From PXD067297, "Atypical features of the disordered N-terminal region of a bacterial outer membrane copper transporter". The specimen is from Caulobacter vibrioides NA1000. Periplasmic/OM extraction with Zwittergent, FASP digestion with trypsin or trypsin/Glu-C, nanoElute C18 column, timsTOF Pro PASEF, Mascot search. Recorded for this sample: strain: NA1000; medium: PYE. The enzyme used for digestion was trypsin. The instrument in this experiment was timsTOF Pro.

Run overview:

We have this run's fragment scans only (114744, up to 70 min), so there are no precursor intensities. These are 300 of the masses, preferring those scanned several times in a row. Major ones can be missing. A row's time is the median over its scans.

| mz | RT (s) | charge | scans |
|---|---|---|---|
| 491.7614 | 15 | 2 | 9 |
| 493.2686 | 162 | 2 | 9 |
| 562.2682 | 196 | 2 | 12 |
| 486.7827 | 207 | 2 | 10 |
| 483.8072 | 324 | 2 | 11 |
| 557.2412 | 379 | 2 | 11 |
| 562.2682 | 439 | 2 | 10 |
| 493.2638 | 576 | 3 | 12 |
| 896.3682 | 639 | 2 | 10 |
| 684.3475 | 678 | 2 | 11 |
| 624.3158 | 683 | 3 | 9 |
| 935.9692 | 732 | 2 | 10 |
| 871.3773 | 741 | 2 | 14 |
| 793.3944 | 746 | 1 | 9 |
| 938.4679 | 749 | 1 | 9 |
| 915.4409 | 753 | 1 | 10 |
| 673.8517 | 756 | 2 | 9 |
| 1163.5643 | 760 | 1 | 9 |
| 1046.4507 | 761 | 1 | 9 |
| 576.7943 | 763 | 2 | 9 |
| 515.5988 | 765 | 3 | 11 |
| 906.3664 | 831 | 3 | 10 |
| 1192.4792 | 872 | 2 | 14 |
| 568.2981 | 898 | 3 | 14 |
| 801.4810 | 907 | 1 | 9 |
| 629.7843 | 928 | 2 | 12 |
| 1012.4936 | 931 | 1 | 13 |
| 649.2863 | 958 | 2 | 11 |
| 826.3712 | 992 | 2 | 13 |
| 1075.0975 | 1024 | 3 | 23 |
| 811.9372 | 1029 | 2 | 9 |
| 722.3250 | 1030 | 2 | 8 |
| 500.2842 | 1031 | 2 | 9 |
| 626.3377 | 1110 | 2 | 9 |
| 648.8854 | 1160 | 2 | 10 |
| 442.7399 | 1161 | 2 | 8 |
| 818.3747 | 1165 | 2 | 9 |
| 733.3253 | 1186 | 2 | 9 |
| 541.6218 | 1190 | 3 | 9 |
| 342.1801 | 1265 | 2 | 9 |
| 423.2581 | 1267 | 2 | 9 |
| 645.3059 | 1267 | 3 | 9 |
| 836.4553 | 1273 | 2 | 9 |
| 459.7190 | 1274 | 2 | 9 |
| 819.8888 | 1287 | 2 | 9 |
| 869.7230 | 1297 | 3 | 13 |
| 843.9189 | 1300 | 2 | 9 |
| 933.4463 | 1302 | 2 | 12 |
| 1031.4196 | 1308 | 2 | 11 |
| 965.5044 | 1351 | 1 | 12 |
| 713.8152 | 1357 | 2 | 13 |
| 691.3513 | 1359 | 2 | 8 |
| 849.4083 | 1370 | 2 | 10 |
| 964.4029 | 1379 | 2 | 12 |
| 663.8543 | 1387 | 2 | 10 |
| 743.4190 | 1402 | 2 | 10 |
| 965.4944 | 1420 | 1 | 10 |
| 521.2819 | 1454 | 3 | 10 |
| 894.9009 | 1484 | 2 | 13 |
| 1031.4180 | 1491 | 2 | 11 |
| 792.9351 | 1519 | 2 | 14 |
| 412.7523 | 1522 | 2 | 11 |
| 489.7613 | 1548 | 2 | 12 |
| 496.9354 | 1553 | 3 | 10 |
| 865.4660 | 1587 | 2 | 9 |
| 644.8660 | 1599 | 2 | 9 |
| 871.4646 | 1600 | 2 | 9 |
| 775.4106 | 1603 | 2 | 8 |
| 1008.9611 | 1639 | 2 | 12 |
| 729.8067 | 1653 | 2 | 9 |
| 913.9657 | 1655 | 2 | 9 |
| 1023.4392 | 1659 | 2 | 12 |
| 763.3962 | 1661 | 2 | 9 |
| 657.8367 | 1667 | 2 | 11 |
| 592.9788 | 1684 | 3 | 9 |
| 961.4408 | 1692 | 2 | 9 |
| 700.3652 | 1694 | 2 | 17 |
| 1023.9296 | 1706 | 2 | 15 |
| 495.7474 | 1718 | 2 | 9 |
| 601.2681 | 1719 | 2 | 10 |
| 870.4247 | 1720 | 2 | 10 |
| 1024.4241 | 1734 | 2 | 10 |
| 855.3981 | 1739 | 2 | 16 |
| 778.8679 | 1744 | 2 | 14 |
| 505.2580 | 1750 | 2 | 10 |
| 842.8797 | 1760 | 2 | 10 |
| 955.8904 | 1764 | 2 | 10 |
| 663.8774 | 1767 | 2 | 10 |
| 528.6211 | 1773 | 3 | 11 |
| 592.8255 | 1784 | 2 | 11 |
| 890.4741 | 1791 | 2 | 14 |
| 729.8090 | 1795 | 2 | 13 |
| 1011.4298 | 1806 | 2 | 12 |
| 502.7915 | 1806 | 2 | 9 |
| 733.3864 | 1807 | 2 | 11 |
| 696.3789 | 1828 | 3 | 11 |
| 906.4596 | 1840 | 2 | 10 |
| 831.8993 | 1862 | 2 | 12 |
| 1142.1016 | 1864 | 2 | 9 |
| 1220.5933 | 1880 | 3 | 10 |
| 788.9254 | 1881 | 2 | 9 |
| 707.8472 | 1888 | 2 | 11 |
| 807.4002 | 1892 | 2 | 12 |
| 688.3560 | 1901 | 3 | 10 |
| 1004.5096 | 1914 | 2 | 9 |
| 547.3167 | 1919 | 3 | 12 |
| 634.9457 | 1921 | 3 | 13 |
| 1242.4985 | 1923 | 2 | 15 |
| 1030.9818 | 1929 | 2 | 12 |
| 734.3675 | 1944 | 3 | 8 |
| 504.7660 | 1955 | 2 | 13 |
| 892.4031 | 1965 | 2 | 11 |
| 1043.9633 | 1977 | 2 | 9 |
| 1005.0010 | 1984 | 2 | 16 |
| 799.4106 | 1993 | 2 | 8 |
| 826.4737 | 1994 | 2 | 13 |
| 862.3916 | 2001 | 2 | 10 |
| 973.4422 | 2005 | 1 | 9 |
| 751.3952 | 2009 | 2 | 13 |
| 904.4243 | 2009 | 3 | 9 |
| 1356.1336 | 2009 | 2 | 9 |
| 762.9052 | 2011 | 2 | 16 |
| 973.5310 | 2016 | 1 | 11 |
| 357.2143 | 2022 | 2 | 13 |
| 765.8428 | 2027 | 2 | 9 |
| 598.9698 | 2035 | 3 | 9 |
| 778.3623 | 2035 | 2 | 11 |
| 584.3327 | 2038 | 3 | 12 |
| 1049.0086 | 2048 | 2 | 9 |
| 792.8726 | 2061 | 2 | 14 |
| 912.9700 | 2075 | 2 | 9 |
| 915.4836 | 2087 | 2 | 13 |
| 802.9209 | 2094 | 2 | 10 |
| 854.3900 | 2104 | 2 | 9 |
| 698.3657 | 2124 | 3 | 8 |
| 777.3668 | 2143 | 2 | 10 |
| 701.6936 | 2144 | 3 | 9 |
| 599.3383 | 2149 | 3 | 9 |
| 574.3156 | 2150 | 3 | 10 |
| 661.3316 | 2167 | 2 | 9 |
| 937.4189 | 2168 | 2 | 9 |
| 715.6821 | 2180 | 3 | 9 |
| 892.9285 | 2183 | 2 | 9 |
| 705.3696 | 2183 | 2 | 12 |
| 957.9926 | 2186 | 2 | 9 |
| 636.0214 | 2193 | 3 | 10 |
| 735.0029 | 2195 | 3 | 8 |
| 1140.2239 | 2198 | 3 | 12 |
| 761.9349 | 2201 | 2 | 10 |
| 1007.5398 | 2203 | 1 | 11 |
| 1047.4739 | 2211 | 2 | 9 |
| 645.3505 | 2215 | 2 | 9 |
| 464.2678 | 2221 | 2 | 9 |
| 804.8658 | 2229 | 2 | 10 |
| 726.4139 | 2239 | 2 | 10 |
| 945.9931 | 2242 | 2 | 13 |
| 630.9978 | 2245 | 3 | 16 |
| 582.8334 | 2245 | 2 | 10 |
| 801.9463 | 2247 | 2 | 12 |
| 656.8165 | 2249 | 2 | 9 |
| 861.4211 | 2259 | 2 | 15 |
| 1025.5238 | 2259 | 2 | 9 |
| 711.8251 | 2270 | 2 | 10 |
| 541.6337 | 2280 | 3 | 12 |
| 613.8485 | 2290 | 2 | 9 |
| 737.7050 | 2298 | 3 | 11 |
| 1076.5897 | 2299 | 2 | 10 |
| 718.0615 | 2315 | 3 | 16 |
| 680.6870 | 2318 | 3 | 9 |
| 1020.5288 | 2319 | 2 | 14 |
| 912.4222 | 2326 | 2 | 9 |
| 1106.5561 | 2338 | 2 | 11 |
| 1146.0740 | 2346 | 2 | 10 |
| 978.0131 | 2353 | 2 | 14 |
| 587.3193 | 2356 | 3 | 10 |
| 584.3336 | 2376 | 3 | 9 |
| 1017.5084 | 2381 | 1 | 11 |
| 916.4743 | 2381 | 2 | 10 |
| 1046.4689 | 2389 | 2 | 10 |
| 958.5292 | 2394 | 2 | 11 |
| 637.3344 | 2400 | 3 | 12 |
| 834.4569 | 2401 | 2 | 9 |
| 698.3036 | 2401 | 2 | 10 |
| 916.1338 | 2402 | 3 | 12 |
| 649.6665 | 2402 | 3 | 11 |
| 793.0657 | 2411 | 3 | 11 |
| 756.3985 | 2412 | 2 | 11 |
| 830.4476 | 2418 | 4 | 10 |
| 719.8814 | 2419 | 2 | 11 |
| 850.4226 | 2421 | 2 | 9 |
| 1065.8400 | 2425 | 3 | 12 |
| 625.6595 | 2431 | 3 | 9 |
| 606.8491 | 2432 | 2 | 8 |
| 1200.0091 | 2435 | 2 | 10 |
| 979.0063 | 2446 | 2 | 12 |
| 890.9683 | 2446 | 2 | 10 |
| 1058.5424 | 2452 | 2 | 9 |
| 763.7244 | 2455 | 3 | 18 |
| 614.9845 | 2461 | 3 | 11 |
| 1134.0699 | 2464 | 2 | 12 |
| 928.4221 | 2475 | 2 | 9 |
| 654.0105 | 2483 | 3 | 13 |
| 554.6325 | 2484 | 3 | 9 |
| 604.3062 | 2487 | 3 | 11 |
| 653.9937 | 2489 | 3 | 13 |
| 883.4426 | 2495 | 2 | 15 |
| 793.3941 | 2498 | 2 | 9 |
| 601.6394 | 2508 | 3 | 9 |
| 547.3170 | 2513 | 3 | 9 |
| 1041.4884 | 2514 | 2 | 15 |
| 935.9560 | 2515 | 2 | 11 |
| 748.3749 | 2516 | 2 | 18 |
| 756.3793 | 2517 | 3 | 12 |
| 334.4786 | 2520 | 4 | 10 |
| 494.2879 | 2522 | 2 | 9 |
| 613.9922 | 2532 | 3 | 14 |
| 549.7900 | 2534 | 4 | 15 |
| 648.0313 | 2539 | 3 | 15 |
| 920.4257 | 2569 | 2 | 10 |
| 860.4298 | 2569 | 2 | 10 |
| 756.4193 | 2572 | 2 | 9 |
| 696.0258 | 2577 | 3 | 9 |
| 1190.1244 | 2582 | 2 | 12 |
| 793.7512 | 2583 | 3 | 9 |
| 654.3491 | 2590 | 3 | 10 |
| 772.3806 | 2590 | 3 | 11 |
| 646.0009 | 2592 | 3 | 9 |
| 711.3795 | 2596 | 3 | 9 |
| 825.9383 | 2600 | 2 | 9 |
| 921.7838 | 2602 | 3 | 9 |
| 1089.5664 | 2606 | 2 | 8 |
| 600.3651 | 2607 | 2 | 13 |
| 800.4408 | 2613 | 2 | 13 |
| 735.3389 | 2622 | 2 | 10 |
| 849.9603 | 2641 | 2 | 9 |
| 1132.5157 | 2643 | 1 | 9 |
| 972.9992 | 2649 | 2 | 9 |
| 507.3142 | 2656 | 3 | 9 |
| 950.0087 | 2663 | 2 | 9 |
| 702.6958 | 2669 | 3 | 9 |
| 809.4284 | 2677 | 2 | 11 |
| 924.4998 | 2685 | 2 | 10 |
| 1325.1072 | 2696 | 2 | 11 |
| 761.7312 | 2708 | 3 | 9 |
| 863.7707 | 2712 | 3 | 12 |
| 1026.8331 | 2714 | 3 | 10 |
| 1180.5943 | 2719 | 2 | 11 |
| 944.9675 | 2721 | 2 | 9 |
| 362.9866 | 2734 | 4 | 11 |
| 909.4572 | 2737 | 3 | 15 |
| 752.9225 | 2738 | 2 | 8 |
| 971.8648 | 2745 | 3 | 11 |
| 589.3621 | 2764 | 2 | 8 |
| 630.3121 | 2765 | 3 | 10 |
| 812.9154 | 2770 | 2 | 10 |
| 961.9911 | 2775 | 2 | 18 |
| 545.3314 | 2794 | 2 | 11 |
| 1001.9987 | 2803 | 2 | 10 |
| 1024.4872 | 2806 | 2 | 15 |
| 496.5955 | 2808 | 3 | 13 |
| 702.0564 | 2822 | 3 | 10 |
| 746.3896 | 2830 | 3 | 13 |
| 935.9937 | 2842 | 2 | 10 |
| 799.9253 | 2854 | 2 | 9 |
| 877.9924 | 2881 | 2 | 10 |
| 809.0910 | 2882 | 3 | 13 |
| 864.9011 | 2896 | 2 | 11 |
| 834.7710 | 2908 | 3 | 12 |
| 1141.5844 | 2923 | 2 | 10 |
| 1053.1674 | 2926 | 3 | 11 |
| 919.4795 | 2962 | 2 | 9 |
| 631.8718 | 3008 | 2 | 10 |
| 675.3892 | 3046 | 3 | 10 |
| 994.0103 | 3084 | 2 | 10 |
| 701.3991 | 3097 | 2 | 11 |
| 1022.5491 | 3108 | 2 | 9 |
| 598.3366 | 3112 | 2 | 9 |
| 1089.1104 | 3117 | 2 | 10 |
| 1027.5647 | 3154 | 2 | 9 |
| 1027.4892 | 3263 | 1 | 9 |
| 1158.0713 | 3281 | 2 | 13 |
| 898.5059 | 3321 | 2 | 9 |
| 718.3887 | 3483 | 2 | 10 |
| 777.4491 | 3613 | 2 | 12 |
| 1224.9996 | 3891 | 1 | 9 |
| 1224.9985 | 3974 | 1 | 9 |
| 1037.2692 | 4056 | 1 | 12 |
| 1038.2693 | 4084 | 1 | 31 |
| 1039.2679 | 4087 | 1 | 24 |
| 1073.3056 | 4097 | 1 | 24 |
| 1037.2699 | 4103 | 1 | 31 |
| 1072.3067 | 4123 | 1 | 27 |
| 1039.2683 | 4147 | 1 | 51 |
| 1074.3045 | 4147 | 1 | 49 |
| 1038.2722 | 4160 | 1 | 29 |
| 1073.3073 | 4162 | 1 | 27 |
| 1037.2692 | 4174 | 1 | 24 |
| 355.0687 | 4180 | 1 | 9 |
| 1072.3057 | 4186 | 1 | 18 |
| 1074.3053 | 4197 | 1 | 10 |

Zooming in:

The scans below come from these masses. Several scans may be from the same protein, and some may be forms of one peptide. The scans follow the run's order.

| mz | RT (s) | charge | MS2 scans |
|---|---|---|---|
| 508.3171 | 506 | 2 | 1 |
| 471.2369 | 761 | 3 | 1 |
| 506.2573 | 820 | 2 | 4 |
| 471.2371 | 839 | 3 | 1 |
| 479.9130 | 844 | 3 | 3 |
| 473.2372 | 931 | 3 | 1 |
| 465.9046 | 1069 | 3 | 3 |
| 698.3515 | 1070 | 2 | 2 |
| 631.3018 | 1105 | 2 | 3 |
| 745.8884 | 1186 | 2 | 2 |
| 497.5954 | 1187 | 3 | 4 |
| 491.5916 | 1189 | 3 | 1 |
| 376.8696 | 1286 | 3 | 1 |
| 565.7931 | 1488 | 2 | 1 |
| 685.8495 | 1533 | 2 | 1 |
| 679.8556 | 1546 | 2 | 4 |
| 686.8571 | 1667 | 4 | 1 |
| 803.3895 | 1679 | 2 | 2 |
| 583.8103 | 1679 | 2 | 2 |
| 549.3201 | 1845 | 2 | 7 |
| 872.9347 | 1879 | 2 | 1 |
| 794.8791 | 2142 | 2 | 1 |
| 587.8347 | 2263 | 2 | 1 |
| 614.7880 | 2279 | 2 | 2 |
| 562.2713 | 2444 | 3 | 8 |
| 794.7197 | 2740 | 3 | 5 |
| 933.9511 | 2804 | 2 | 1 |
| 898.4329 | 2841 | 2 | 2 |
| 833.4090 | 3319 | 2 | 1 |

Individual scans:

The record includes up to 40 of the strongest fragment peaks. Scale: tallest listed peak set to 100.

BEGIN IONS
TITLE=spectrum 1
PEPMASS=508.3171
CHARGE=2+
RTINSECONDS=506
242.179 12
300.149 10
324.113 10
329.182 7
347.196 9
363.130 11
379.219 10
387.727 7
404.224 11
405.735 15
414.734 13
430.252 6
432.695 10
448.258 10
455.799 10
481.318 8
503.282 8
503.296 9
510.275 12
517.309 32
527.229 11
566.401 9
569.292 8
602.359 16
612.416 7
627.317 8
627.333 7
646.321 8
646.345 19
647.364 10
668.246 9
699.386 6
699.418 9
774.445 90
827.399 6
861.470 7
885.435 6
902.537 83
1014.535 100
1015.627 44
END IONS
Sequence: IKKEIGTAR
Confidence in the match: 0.99
What each peak is: 379.219 (y7-NH3++), 387.727 (y7++), 404.224 (y4), 481.318 (b4-H2O), 517.309 (y5), 612.416 (b5), 646.345 (y6), 774.445 (y7), 902.537 (y8), 1015.627 (parent)

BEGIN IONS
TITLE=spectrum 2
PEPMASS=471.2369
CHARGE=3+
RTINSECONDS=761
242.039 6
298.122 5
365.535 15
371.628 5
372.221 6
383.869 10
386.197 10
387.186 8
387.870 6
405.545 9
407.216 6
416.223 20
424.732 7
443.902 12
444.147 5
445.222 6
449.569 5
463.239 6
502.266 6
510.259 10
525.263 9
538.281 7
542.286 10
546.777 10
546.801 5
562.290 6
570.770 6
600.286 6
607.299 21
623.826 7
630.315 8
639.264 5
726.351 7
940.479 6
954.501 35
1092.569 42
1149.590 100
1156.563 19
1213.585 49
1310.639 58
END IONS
Sequence: TPGHM[Oxidation]EAIRPMR
Confidence in the match: 0.85
Competing matches: something else [0.15]
What each peak is: 372.221 (y6++), 510.259 (y8++), 542.286 (y4-NH3), 607.299 (y10++), 1092.569 (y9-CH4SO), 1149.590 (y10-CH4SO), 1156.563 (y9), 1213.585 (y10), 1310.639 (y11)

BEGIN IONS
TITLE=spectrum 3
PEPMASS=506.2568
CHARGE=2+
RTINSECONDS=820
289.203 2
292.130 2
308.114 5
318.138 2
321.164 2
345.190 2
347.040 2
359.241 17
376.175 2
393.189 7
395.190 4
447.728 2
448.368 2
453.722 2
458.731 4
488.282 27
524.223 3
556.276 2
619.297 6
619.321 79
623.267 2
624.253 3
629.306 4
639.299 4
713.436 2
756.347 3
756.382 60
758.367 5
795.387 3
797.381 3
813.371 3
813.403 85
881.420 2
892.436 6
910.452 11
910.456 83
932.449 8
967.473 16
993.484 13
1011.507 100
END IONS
Relative to scan 2, this peptide measures about 400.19 Da lighter. Shifted by that mass: that scan's y9 to 756.382 (y6 here), y10 to 813.403 (y7 here), y11 to 910.456 (y8 here).
Sequence: TPGHMEAIR
Confidence in the match: 0.99
What each peak is: 318.138 (b6-H2O++), 359.241 (y3), 393.189 (b4), 488.282 (y4), 524.223 (b5), 619.321 (y5), 756.382 (y6), 795.387 (y7-H2O), 813.403 (y7), 892.436 (y8-H2O), 910.456 (y8), 1011.507 (parent)

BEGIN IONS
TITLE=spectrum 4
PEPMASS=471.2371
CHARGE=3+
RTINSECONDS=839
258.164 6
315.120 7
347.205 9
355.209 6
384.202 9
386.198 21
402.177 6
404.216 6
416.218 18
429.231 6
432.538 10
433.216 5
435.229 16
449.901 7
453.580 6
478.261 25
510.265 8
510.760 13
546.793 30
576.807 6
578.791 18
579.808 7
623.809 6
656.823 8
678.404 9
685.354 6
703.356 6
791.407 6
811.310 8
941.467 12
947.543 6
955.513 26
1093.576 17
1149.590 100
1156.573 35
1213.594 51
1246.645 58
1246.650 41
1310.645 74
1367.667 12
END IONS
Same precursor as scan 2. A modification may sit on another residue here, which would move the fragments between the two sites. Recurring here: that scan's y8++, y9, y10 and y11.
Sequence: TPGHMEAIRPM[Oxidation]R
Confidence in the match: 0.50
Competing matches: TPGHM[Oxidation]EAIRPMR [0.40]
The site of the modification is ambiguous.
What each peak is, taking the likeliest candidate: 355.209 (y3-CH4SO), 386.198 (y9+++), 402.177 (y3-NH3), 449.901 (parent-CH4SO+++), 478.261 (y8-CH4SO++), 510.265 (y8++), 546.793 (y9-CH4SO++), 578.791 (y9++), 955.513 (y8-CH4SO), 1149.590 (y10-CH4SO), 1156.573 (y9), 1213.594 (y10), 1246.650 (y11-CH4SO), 1310.645 (y11)

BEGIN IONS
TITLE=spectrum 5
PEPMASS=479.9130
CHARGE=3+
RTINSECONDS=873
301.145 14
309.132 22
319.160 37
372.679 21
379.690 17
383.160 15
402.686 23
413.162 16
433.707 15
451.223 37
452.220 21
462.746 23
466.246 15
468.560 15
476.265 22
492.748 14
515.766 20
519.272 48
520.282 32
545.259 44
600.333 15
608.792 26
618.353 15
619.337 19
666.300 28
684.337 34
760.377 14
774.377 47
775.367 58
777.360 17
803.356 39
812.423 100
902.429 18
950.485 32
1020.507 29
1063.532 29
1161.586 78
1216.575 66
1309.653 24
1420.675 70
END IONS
Sequence: none found

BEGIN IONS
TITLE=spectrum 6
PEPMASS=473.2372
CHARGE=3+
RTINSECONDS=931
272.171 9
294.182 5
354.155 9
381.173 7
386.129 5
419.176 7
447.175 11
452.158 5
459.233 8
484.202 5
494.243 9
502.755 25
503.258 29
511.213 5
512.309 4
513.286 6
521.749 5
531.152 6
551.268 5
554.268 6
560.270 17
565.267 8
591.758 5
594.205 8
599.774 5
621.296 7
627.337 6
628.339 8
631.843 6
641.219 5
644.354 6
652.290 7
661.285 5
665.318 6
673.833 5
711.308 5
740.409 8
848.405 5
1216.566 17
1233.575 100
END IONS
Sequence: AINDSC[Carbamidomethyl]LNAGARR
Confidence in the match: 0.99
What each peak is: 484.202 (b5-NH3), 494.243 (y9-NH3++), 502.755 (y9++), 503.258 (y9++ iso1), 513.286 (y5-NH3), 551.268 (y10-H2O++), 560.270 (y10++), 627.337 (y6-NH3), 644.354 (y6), 665.318 (y12-NH3++), 673.833 (y12++), 740.409 (y7-NH3), 1233.575 (y11)

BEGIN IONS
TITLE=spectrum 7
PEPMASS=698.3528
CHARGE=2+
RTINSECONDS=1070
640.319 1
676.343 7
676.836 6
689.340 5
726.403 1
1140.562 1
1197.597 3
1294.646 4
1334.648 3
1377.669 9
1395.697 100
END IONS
Relative to scan 2, the neutral mass is about 16.00 Da lighter. Shifted by that mass: that scan's y9 to 1140.562, y10 to 1197.597, y11 to 1294.646.
Sequence: TPGHMEAIRPMR
Confidence in the match: 0.90
What each peak is: 689.340 (parent-H2O++), 726.403 (y6-NH3), 1140.562 (y9), 1197.597 (y10), 1294.646 (y11), 1395.697 (parent)

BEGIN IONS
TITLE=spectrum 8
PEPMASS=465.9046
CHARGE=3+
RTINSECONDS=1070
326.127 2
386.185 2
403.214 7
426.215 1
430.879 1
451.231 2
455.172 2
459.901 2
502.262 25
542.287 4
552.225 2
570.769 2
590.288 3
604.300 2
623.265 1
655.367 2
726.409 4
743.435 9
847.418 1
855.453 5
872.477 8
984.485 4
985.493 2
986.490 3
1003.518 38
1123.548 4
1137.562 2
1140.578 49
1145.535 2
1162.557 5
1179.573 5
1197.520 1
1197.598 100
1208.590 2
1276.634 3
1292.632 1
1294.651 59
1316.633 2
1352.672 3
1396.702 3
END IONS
Same neutral mass as scan 7, in a different charge state and at about the same time. Recurring here: that scan's y9, y10 and y11.
Sequence: TPGHMEAIRPMR
Confidence in the match: 0.99
What each peak is: 326.127 (int(GHM)), 386.185 (y3-NH3), 403.214 (y3), 455.172 (int(GHME)), 459.901 (parent-H2O+++), 502.262 (y8++), 542.287 (y4-NH3), 552.225 (int(PGHME)), 623.265 (int(PGHMEA)), 655.367 (y5-NH3), 726.409 (y6-NH3), 743.435 (y6), 855.453 (y7-NH3), 872.477 (y7), 986.490 (y8-NH3), 1003.518 (y8), 1123.548 (y9-NH3), 1140.578 (y9), 1197.598 (y10), 1276.634 (y11-H2O), 1294.651 (y11)

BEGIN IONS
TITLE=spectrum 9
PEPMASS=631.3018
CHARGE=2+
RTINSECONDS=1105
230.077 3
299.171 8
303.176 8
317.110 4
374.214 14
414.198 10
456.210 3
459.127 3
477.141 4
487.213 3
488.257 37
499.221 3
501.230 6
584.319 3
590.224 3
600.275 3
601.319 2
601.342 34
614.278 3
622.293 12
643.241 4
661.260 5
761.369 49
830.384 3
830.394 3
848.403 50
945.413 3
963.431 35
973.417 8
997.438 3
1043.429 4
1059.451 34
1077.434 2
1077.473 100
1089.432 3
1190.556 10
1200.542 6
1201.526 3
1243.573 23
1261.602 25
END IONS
Sequence: AINDSC[Carbamidomethyl]LNAGAR
Confidence in the match: 0.99
What each peak is: 230.077 (int(ND)), 299.171 (b3), 303.176 (y3), 317.110 (int(NDS)), 374.214 (y4), 414.198 (b4), 477.141 (int(NDSC[Carbamidomethyl])), 488.257 (y5), 501.230 (b5), 584.319 (y6-NH3), 601.342 (y6), 622.293 (parent-H2O++), 661.260 (b6), 761.369 (y7), 830.394 (y8-H2O), 848.403 (y8), 945.413 (y9-H2O), 963.431 (y9), 1077.473 (y10), 1190.556 (y11), 1261.602 (parent)

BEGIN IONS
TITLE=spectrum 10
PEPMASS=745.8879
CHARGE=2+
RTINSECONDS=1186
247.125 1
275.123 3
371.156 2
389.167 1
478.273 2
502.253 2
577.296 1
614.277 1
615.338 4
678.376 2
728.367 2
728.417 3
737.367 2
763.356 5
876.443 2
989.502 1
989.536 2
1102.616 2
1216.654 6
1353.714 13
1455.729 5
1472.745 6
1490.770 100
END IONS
Sequence: HHNLLIGETTAER
Confidence in the match: 0.99
What each peak is: 247.125 (a2), 275.123 (b2), 371.156 (b3-H2O), 389.167 (b3), 502.253 (b4), 577.296 (y5), 615.338 (b5), 728.417 (b6), 737.367 (parent-NH3++), 763.356 (y7), 876.443 (y8), 989.536 (y9), 1102.616 (y10), 1216.654 (y11), 1353.714 (y12), 1490.770 (parent)

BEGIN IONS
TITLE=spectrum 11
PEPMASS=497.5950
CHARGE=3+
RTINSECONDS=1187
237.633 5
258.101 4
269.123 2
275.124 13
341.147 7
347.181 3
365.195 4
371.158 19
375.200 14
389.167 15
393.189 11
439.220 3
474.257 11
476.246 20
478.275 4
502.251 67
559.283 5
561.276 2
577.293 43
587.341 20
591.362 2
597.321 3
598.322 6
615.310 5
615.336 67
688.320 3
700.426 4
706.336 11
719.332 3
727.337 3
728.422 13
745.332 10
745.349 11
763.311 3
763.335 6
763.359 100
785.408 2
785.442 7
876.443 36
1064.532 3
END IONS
Same neutral mass as scan 10, in a different charge state and at about the same time. Recurring here: scan 10's b2, b3, b4, b5, b6, y5, y7 and y8.
Sequence: HHNLLIGETTAER
Confidence in the match: 0.99
What each peak is: 275.124 (b2), 365.195 (int(HNL)), 371.158 (b3-H2O), 375.200 (y3), 389.167 (b3), 474.257 (a4), 476.246 (y4), 478.275 (int(HNLL)), 502.251 (b4), 559.283 (y5-H2O), 577.293 (y5), 587.341 (a5), 597.321 (b5-H2O), 615.336 (b5), 688.320 (y6-H2O), 700.426 (a6), 706.336 (y6), 728.422 (b6), 745.349 (y7-H2O), 763.359 (y7), 785.442 (b7), 876.443 (y8)

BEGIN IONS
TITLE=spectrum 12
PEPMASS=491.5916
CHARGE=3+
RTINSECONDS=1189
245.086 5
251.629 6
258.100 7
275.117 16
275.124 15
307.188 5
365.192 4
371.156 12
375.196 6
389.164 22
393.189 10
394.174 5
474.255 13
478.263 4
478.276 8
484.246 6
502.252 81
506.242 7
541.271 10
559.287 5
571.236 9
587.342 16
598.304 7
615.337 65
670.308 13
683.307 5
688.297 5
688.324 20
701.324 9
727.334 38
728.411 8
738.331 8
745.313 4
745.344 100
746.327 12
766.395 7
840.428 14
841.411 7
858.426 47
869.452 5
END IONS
Sequence: HHNLLIGETT[Dehydrated]AER
Confidence in the match: 0.45
Competing matches: HHNLLIGET[Dehydrated]TAER [0.40]; something else [0.15]
The site of the modification is ambiguous.
What each peak is, taking the likeliest candidate: 251.629 (b4++), 275.124 (b2), 365.192 (int(HNL)), 371.156 (b3-H2O), 375.196 (y3), 389.164 (b3), 474.255 (a4), 478.276 (int(HNLL)), 484.246 (b4-H2O), 502.252 (b4), 541.271 (y5-H2O), 559.287 (y5), 587.342 (a5), 598.304 (b5-NH3), 615.337 (b5), 670.308 (y6-H2O), 688.324 (y6), 727.334 (y7-H2O), 728.411 (b6), 745.344 (y7), 840.428 (y8-H2O), 841.411 (y8-NH3), 858.426 (y8)

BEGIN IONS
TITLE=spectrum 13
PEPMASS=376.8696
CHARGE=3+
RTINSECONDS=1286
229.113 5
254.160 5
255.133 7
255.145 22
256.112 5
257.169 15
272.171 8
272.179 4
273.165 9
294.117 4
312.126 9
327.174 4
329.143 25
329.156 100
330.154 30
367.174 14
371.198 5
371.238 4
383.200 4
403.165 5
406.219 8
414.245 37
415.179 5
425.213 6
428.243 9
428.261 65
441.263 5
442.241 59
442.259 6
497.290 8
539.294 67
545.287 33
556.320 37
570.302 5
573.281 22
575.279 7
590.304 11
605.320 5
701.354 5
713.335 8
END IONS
Sequence: GRDLMQGVPR
Confidence in the match: 0.99
What each peak is: 254.160 (y2-H2O), 255.145 (y2-NH3), 272.171 (y2), 312.126 (b3-NH3), 329.156 (b3), 371.198 (parent-NH3+++), 371.238 (y3), 414.245 (a4), 425.213 (b4-NH3), 428.261 (y4), 442.241 (b4), 539.294 (y5-NH3), 545.287 (a5), 556.320 (y5), 573.281 (b5)

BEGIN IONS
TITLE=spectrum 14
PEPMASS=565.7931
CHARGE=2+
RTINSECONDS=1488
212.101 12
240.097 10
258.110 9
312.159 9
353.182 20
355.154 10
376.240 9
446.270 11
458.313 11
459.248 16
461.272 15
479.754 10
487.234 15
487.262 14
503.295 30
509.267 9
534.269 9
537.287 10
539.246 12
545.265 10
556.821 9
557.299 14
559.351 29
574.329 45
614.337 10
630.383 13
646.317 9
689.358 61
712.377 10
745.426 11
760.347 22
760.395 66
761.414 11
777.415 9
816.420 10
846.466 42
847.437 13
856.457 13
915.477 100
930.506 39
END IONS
Sequence: EAGLADAGALSR
Confidence in the match: 0.99
What each peak is: 240.097 (b3-H2O), 258.110 (b3), 353.182 (b4-H2O), 446.270 (y4), 503.295 (y5), 539.246 (b6-H2O), 557.299 (y6-NH3), 574.329 (y6), 689.358 (y7), 760.395 (y8), 856.457 (y9-NH3), 930.506 (y10)

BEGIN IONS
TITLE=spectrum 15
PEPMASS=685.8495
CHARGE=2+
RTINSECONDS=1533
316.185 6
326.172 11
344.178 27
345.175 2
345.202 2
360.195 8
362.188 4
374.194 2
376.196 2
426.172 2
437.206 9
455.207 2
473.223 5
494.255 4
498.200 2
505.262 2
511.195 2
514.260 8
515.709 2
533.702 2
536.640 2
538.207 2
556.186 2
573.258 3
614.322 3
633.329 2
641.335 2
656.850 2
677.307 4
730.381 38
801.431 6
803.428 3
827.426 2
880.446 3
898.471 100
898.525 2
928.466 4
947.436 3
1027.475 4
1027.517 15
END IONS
Sequence: [Acetyl]-STIEPAPSSVGQR
Confidence in the match: 0.99
What each peak is: 316.185 (a3), 326.172 (b3-H2O), 344.178 (b3), 360.195 (y3), 455.207 (b4-H2O), 473.223 (b4), 514.260 (y10++), 633.329 (y6), 730.381 (y7), 898.471 (y9), 1027.517 (y10)

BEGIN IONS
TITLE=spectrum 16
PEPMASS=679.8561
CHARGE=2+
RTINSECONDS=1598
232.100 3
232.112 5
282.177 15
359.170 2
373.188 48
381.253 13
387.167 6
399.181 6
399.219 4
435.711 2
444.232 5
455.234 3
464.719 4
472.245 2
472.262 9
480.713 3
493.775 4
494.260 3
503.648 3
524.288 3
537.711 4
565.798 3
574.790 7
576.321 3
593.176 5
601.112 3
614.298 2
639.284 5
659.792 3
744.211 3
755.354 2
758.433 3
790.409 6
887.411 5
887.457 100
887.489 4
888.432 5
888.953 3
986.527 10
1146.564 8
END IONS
Sequence: IVC[Carbamidomethyl]VPSGATAVER
Confidence in the match: 0.75
Competing matches: something else [0.25]
What each peak is: 373.188 (b3), 435.711 (y9-NH3++), 444.232 (y9++), 472.262 (b4), 493.775 (y10++), 790.409 (y8), 887.457 (y9), 986.527 (y10), 1146.564 (y11)

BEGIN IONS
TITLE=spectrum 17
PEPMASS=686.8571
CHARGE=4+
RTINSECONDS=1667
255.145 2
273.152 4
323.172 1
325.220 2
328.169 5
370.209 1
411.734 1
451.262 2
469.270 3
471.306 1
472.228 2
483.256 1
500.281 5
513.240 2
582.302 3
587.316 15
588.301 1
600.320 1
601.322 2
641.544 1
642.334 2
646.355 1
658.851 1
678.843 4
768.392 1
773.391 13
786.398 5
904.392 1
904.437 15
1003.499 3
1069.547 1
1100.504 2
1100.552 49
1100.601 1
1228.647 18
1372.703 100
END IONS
Sequence: none found
Seems to contain ions of: GSKPVMWSPVER/2 at m/z 686.85, with 370.209 (b4), 500.281 (y4), 587.316 (y5), 600.320 (b6), 773.391 (y6), 786.398 (b7), 904.437 (y7), 1003.499 (y8), 1069.547 (b10), 1100.552 (y9), 1228.647 (y10)

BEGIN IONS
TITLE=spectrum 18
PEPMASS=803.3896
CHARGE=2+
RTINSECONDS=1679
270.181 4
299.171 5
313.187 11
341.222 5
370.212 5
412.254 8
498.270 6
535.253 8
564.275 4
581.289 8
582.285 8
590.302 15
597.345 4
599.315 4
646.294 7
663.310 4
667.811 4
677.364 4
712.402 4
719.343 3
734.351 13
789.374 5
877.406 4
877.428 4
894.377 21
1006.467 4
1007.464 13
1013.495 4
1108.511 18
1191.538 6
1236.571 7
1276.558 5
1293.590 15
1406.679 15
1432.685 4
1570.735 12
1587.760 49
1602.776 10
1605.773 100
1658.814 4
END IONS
Sequence: QAIGQTIC[Carbamidomethyl]AQC[Carbamidomethyl]LDK
Confidence in the match: 0.99
What each peak is: 299.171 (int(IGQ)), 313.187 (b3), 370.212 (b4), 498.270 (b5), 535.253 (y4), 582.285 (b6-NH3), 599.315 (b6), 646.294 (y5-NH3), 663.310 (y5), 712.402 (b7), 734.351 (y6), 894.377 (y7), 1007.464 (y8), 1108.511 (y9), 1236.571 (y10), 1276.558 (y11-NH3), 1293.590 (y11), 1406.679 (y12), 1605.773 (parent)
Probable co-eluting peptide: GIVAAGQESAEPNFGR/2 at m/z 801.90, with 270.181 (b3), 412.254 (b5), 590.302 (y5), 719.343 (y6), 1013.495 (b11), 1191.538 (y11), 1432.685 (y14)

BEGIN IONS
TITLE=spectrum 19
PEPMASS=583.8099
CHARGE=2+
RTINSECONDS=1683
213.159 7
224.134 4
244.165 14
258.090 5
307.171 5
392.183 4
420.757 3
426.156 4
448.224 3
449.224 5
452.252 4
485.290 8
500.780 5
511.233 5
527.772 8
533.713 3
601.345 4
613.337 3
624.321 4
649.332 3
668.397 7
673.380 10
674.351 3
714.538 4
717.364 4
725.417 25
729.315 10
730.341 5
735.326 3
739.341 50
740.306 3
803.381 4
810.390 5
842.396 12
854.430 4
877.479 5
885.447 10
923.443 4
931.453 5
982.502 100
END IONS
Sequence: LAPC[Carbamidomethyl]GPVLDPK
Confidence in the match: 0.90
What each peak is: 213.159 (int(VL)), 244.165 (y2), 258.090 (int(PC[Carbamidomethyl])), 511.233 (int(PC[Carbamidomethyl]GPV)), 624.321 (int(PC[Carbamidomethyl]GPVL)), 668.397 (y6), 725.417 (y7), 885.447 (y8), 982.502 (y9)

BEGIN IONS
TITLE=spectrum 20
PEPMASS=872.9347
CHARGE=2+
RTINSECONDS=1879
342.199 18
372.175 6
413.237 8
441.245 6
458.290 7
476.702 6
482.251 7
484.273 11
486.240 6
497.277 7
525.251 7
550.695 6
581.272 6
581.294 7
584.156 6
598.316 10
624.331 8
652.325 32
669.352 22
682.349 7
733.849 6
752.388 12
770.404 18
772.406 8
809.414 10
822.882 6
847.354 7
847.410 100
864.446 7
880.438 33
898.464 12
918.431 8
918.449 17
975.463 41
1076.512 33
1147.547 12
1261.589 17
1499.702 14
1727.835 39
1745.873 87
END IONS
Sequence: LLDAANATGAPDQAFNR
Confidence in the match: 0.99
What each peak is: 342.199 (b3), 413.237 (b4), 484.273 (b5), 581.294 (b6-NH3), 598.316 (b6), 652.325 (b7-NH3), 669.352 (b7), 752.388 (b8-H2O), 770.404 (b8), 809.414 (b9-H2O), 847.410 (y7), 880.438 (b10-H2O), 898.464 (b10), 918.449 (y8), 975.463 (y9), 1076.512 (y10), 1147.547 (y11), 1261.589 (y12)

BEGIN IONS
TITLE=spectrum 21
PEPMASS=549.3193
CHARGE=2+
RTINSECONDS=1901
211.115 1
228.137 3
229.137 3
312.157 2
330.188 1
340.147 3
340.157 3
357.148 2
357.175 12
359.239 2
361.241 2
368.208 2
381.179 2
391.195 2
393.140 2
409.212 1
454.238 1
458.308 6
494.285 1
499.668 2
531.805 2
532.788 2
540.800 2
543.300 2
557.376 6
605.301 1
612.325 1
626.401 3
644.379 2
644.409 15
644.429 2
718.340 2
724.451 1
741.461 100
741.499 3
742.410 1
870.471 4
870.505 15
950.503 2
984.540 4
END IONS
Sequence: LNEPSVVALR
Confidence in the match: 0.99
What each peak is: 228.137 (b2), 340.147 (b3-NH3), 357.175 (b3), 359.239 (y3), 458.308 (y4), 540.800 (parent-NH3++), 557.376 (y5), 626.401 (y6-H2O), 644.409 (y6), 741.461 (y7), 870.505 (y8), 984.540 (y9)

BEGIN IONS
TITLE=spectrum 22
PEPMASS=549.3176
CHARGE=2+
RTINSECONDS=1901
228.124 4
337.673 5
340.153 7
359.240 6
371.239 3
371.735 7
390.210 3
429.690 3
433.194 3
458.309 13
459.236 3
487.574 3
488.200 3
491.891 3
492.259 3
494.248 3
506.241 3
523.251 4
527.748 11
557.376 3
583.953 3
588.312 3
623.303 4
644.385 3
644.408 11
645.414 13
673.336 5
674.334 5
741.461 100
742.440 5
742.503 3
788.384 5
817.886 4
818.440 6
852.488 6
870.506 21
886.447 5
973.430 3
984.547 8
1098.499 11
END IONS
The same precursor as scan 21 and at about the same time. Recurring here: that scan's y3, y4, y5, y6, y7, y8 and y9.
Sequence: LNEPSVVALR
Confidence in the match: 0.99
What each peak is: 340.153 (b3-NH3), 359.240 (y3), 458.309 (y4), 523.251 (b5-H2O), 557.376 (y5), 623.303 (b6-NH3), 644.408 (y6), 741.461 (y7), 852.488 (y8-H2O), 870.506 (y8), 984.547 (y9)

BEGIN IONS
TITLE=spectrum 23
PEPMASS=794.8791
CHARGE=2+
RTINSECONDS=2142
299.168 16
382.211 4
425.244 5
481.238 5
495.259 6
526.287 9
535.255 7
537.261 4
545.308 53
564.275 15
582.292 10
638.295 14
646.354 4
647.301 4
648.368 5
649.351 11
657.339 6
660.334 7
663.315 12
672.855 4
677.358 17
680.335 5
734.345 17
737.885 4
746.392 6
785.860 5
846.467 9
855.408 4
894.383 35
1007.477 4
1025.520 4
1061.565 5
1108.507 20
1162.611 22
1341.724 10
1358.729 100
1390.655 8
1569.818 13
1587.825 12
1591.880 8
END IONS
Relative to scan 18, the neutral mass is about 17.02 Da lighter. Shared peaks include scan 18's y4, y5, y6, y7, y8 and y9. Moved by the same mass: that scan's b5 to 481.238, b6 to 582.292.
Sequence: [Gln->pyro-Glu]-QAIGQTIC[Carbamidomethyl]AQC[Carbamidomethyl]LDK
Confidence in the match: 0.99
What each peak is: 481.238 (b5), 535.255 (y4), 564.275 (b6-H2O), 582.292 (b6), 638.295 (y11-H2O++), 647.301 (y11++), 663.315 (y5), 677.358 (b7-H2O), 734.345 (y6), 785.860 (parent-H2O++), 855.408 (b8), 894.383 (y7), 1007.477 (y8), 1108.507 (y9)
Probable co-eluting peptide: LDPVTNTVTTPPGFK/2 at m/z 793.92, with 526.287 (b5), 545.308 (y5), 646.354 (y6), 1061.565 (y10), 1162.611 (y11), 1358.729 (y13)

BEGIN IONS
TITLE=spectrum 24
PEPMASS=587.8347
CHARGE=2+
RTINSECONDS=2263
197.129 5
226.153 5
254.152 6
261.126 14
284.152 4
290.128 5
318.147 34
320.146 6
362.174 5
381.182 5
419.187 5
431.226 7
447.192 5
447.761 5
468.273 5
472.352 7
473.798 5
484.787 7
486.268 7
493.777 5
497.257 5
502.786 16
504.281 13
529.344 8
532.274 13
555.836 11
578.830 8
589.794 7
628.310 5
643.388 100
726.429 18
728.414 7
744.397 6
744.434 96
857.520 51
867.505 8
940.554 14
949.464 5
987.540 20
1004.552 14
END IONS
Sequence: GIM[Oxidation]LTGGGALLR
Confidence in the match: 0.90
What each peak is: 261.126 (int(IM[Oxidation])), 318.147 (b3), 362.174 (int(M[Oxidation]LT)), 431.226 (b4), 493.777 (y10-H2O++), 502.786 (y10++), 504.281 (a5), 529.344 (y5), 532.274 (b5), 555.836 (parent-CH4SO++), 578.830 (parent-H2O++), 628.310 (b7-H2O), 643.388 (y7), 726.429 (y8-H2O), 744.434 (y8), 857.520 (y9), 940.554 (y10-CH4SO), 987.540 (y10-NH3), 1004.552 (y10)

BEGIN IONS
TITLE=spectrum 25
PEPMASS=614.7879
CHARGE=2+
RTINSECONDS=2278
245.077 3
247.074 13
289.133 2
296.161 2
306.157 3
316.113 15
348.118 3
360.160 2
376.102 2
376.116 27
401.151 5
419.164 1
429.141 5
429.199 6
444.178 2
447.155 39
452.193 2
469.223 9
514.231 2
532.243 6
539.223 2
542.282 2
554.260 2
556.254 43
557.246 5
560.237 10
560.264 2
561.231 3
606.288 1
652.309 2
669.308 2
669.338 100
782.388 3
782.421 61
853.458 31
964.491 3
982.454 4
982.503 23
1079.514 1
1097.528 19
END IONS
Sequence: MDEAIISYMR
Confidence in the match: 0.99
What each peak is: 245.077 (int(DE)), 247.074 (b2), 289.133 (y2-NH3), 306.157 (y2), 316.113 (int(DEA)), 348.118 (a3), 376.116 (b3), 429.141 (b4-H2O), 429.199 (int(DEAI)), 447.155 (b4), 452.193 (y3-NH3), 469.223 (y3), 532.243 (a5), 539.223 (y4-NH3), 556.254 (y4), 560.237 (b5), 652.309 (y5-NH3), 669.338 (y5), 782.421 (y6), 853.458 (y7), 964.491 (y8-H2O), 982.503 (y8), 1079.514 (y9-H2O), 1097.528 (y9)

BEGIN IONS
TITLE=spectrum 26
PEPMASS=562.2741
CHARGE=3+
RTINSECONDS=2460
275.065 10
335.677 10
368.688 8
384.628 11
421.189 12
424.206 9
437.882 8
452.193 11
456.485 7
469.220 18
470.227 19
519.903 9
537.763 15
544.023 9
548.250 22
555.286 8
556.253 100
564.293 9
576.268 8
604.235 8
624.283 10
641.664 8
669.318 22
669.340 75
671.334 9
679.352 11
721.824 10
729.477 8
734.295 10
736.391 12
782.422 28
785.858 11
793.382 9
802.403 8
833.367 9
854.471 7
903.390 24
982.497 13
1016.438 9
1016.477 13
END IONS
Against scan 25, the neutral mass is about 456.24 Da heavier. Recurring here: scan 25's y3, y4, y5, y6 and y8. Moved by the same mass: that scan's b4 to 903.390 (b9 here), b5 to 1016.477 (b10 here).
Sequence: VGGDKMDEAIISYMR
Confidence in the match: 0.90
What each peak is: 452.193 (b9++), 469.220 (y3), 556.253 (y4), 669.340 (y5), 782.422 (y6), 793.382 (y14++), 903.390 (b9), 982.497 (y8), 1016.477 (b10)

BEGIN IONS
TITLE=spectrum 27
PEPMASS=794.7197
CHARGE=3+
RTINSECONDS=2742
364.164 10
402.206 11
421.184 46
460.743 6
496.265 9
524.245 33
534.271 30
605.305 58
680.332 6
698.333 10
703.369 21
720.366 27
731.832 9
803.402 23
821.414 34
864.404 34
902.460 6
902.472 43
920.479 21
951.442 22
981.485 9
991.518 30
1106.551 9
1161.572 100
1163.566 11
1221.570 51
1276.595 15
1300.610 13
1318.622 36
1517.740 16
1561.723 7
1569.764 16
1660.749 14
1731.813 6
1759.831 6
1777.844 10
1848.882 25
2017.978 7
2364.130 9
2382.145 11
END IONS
Sequence: DHTGLPVTVADDPLSC[Carbamidomethyl]VALGC[Carbamidomethyl]GK
Confidence in the match: 0.99
What each peak is: 364.164 (y3), 402.206 (b8-H2O++), 421.184 (y4), 460.743 (b9++), 496.265 (b10++), 524.245 (b5), 534.271 (y5), 605.305 (y6), 720.366 (b7), 731.832 (y14++), 803.402 (b8-H2O), 821.414 (b8), 864.404 (y8), 902.472 (b9-H2O), 920.479 (b9), 951.442 (y9), 981.485 (b19++), 991.518 (b10), 1106.551 (b11), 1161.572 (y11), 1221.570 (b12), 1276.595 (y12), 1300.610 (b13-H2O), 1318.622 (b13), 1561.723 (y15), 1660.749 (b16-H2O), 1759.831 (b17-H2O), 1777.844 (b17), 1848.882 (b18), 2382.145 (parent)

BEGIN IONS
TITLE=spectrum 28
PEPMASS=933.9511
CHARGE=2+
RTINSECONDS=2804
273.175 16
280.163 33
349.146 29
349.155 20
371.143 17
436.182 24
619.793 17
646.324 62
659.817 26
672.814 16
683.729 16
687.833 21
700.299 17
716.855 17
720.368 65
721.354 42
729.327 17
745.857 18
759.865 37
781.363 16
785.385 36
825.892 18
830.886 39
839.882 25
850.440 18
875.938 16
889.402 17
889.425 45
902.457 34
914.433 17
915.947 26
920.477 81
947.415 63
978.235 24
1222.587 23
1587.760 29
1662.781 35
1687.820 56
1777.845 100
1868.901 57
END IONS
Against scan 27, the neutral mass is about 515.25 Da lighter. Recurring here: scan 27's b7, b9 and b17. Moved by the same mass: scan 27's y8 to 349.155 (y3 here), y9 to 436.182 (y4 here), y11 to 646.324 (y6 here).
Sequence: DHTGLPVTVADDPLSC[Carbamidomethyl]VA
Confidence in the match: 0.90
What each peak is: 349.155 (y3), 436.182 (y4), 646.324 (y6), 659.817 (b13++), 720.368 (b7), 830.886 (b16-H2O++), 889.425 (b17++), 920.477 (b9), 947.415 (y9), 1777.845 (b17)

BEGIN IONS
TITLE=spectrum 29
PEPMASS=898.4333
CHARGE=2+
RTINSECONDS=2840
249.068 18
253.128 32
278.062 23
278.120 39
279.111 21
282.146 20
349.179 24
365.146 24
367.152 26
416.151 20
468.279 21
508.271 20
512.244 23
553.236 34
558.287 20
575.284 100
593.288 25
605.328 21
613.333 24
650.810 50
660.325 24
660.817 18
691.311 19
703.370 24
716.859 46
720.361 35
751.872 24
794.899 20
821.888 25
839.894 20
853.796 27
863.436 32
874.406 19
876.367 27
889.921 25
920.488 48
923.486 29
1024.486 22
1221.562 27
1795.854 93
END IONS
Relative to scan 28, the neutral mass is about 71.04 Da lighter. Shared peaks include scan 28's b7 and b9. Shifted by that mass: scan 28's y3 to 278.120 (y2 here), y4 to 365.146 (y3 here), y6 to 575.284 (y5 here), y9 to 876.367 (y8 here).
Sequence: DHTGLPVTVADDPLSC[Carbamidomethyl]V
Confidence in the match: 0.80
Competing matches: something else [0.20]
What each peak is: 278.120 (y2), 365.146 (y3), 468.279 (int(PVTVA)), 575.284 (y5), 650.810 (b13-H2O++), 720.361 (b7), 839.894 (b16++), 876.367 (y8), 889.921 (parent-NH3++), 920.488 (b9), 1221.562 (b12), 1795.854 (parent)

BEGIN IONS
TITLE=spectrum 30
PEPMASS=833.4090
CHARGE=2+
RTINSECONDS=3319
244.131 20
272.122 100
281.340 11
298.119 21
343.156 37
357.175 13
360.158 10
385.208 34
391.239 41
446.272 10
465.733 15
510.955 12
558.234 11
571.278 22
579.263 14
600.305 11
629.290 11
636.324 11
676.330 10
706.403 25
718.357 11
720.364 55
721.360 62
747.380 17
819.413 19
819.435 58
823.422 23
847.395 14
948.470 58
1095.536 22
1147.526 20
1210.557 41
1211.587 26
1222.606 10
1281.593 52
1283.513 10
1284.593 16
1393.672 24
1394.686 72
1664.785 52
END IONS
Sequence: DGVIADFEVAEEMIK
Confidence in the match: 0.99
What each peak is: 244.131 (a3), 272.122 (b3), 385.208 (b4), 391.239 (y3), 465.733 (y8-H2O++), 571.278 (b6), 720.364 (y6), 747.380 (y13++), 819.435 (y7), 847.395 (b8), 948.470 (y8), 1095.536 (y9), 1210.557 (y10), 1281.593 (y11), 1394.686 (y12)

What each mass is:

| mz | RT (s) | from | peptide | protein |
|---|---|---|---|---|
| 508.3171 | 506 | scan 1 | IKKEIGTAR | mreB |
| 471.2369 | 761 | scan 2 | TPGHM[Oxidation]EAIRPMR | mreB |
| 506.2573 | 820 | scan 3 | TPGHMEAIR | mreB |
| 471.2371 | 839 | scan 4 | TPGHMEAIRPM[Oxidation]R (site uncertain) | mreB |
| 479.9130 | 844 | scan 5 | unlabelled | - |
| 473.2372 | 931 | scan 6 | AINDSC[Carbamidomethyl]LNAGARR | mreB |
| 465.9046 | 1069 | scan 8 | TPGHMEAIRPMR | mreB |
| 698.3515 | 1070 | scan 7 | TPGHMEAIRPMR | mreB |
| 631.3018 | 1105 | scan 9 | AINDSC[Carbamidomethyl]LNAGAR | mreB |
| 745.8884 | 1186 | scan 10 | HHNLLIGETTAER | mreB |
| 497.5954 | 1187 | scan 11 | HHNLLIGETTAER | mreB |
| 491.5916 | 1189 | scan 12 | HHNLLIGETT[Dehydrated]AER (site uncertain) | mreB |
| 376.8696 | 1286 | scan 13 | GRDLMQGVPR | mreB |
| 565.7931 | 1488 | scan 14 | EAGLADAGALSR | glnE |
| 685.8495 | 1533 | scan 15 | [Acetyl]-STIEPAPSSVGQR | TetR-family transcriptional regulator (A0A0H3C8D2) |
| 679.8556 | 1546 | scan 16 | IVC[Carbamidomethyl]VPSGATAVER (uncertain) | mreB, if the peptide is right |
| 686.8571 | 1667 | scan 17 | unlabelled | - |
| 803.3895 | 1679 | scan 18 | QAIGQTIC[Carbamidomethyl]AQC[Carbamidomethyl]LDK | TetR-family transcriptional regulator (A0A0H3C8D2) |
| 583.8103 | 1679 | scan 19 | LAPC[Carbamidomethyl]GPVLDPK | glnE |
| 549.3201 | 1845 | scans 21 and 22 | LNEPSVVALR | mreB |
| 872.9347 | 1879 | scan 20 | LLDAANATGAPDQAFNR | glnE |
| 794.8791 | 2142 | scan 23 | [Gln->pyro-Glu]-QAIGQTIC[Carbamidomethyl]AQC[Carbamidomethyl]LDK | TetR-family transcriptional regulator (A0A0H3C8D2) |
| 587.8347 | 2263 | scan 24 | GIM[Oxidation]LTGGGALLR | mreB |
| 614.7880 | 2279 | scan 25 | MDEAIISYMR | mreB |
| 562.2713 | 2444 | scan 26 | VGGDKMDEAIISYMR | mreB |
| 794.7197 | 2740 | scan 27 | DHTGLPVTVADDPLSC[Carbamidomethyl]VALGC[Carbamidomethyl]GK | mreB |
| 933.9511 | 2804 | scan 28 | DHTGLPVTVADDPLSC[Carbamidomethyl]VA | mreB |
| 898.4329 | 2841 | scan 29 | DHTGLPVTVADDPLSC[Carbamidomethyl]V (uncertain) | mreB, if the peptide is right |
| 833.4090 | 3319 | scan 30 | DGVIADFEVAEEMIK | mreB |

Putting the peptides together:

- Scans 1, 2, 3, 4, 6, 7, 8, 9, 10, 11, 12, 13, 21, 22, 24, 25, 26, 27, 28 and 30: 14 peptides of Cell shape-determining protein MreB (mreB, A0A0H3C7V4). These scans cover residues 33-42, 64-90, 122-134, 186-200, 202-223, 237-246, 289-300 and 308-330 of its 347 residues. Scans 16 and 29 may belong here too.
- Scans 14, 19 and 20: 3 peptides of Bifunctional glutamine synthetase adenylyltransferase/adenylyl-removing enzyme (glnE, Q9A4S7). These scans cover residues 36-46, 548-564 and 906-917 of its 986 residues.
- Scans 15, 18 and 23: 2 peptides of TetR-family transcriptional regulator (CCNA_01864, A0A0H3C8D2). These scans cover residues 2-14 and 65-78 of its 207 residues.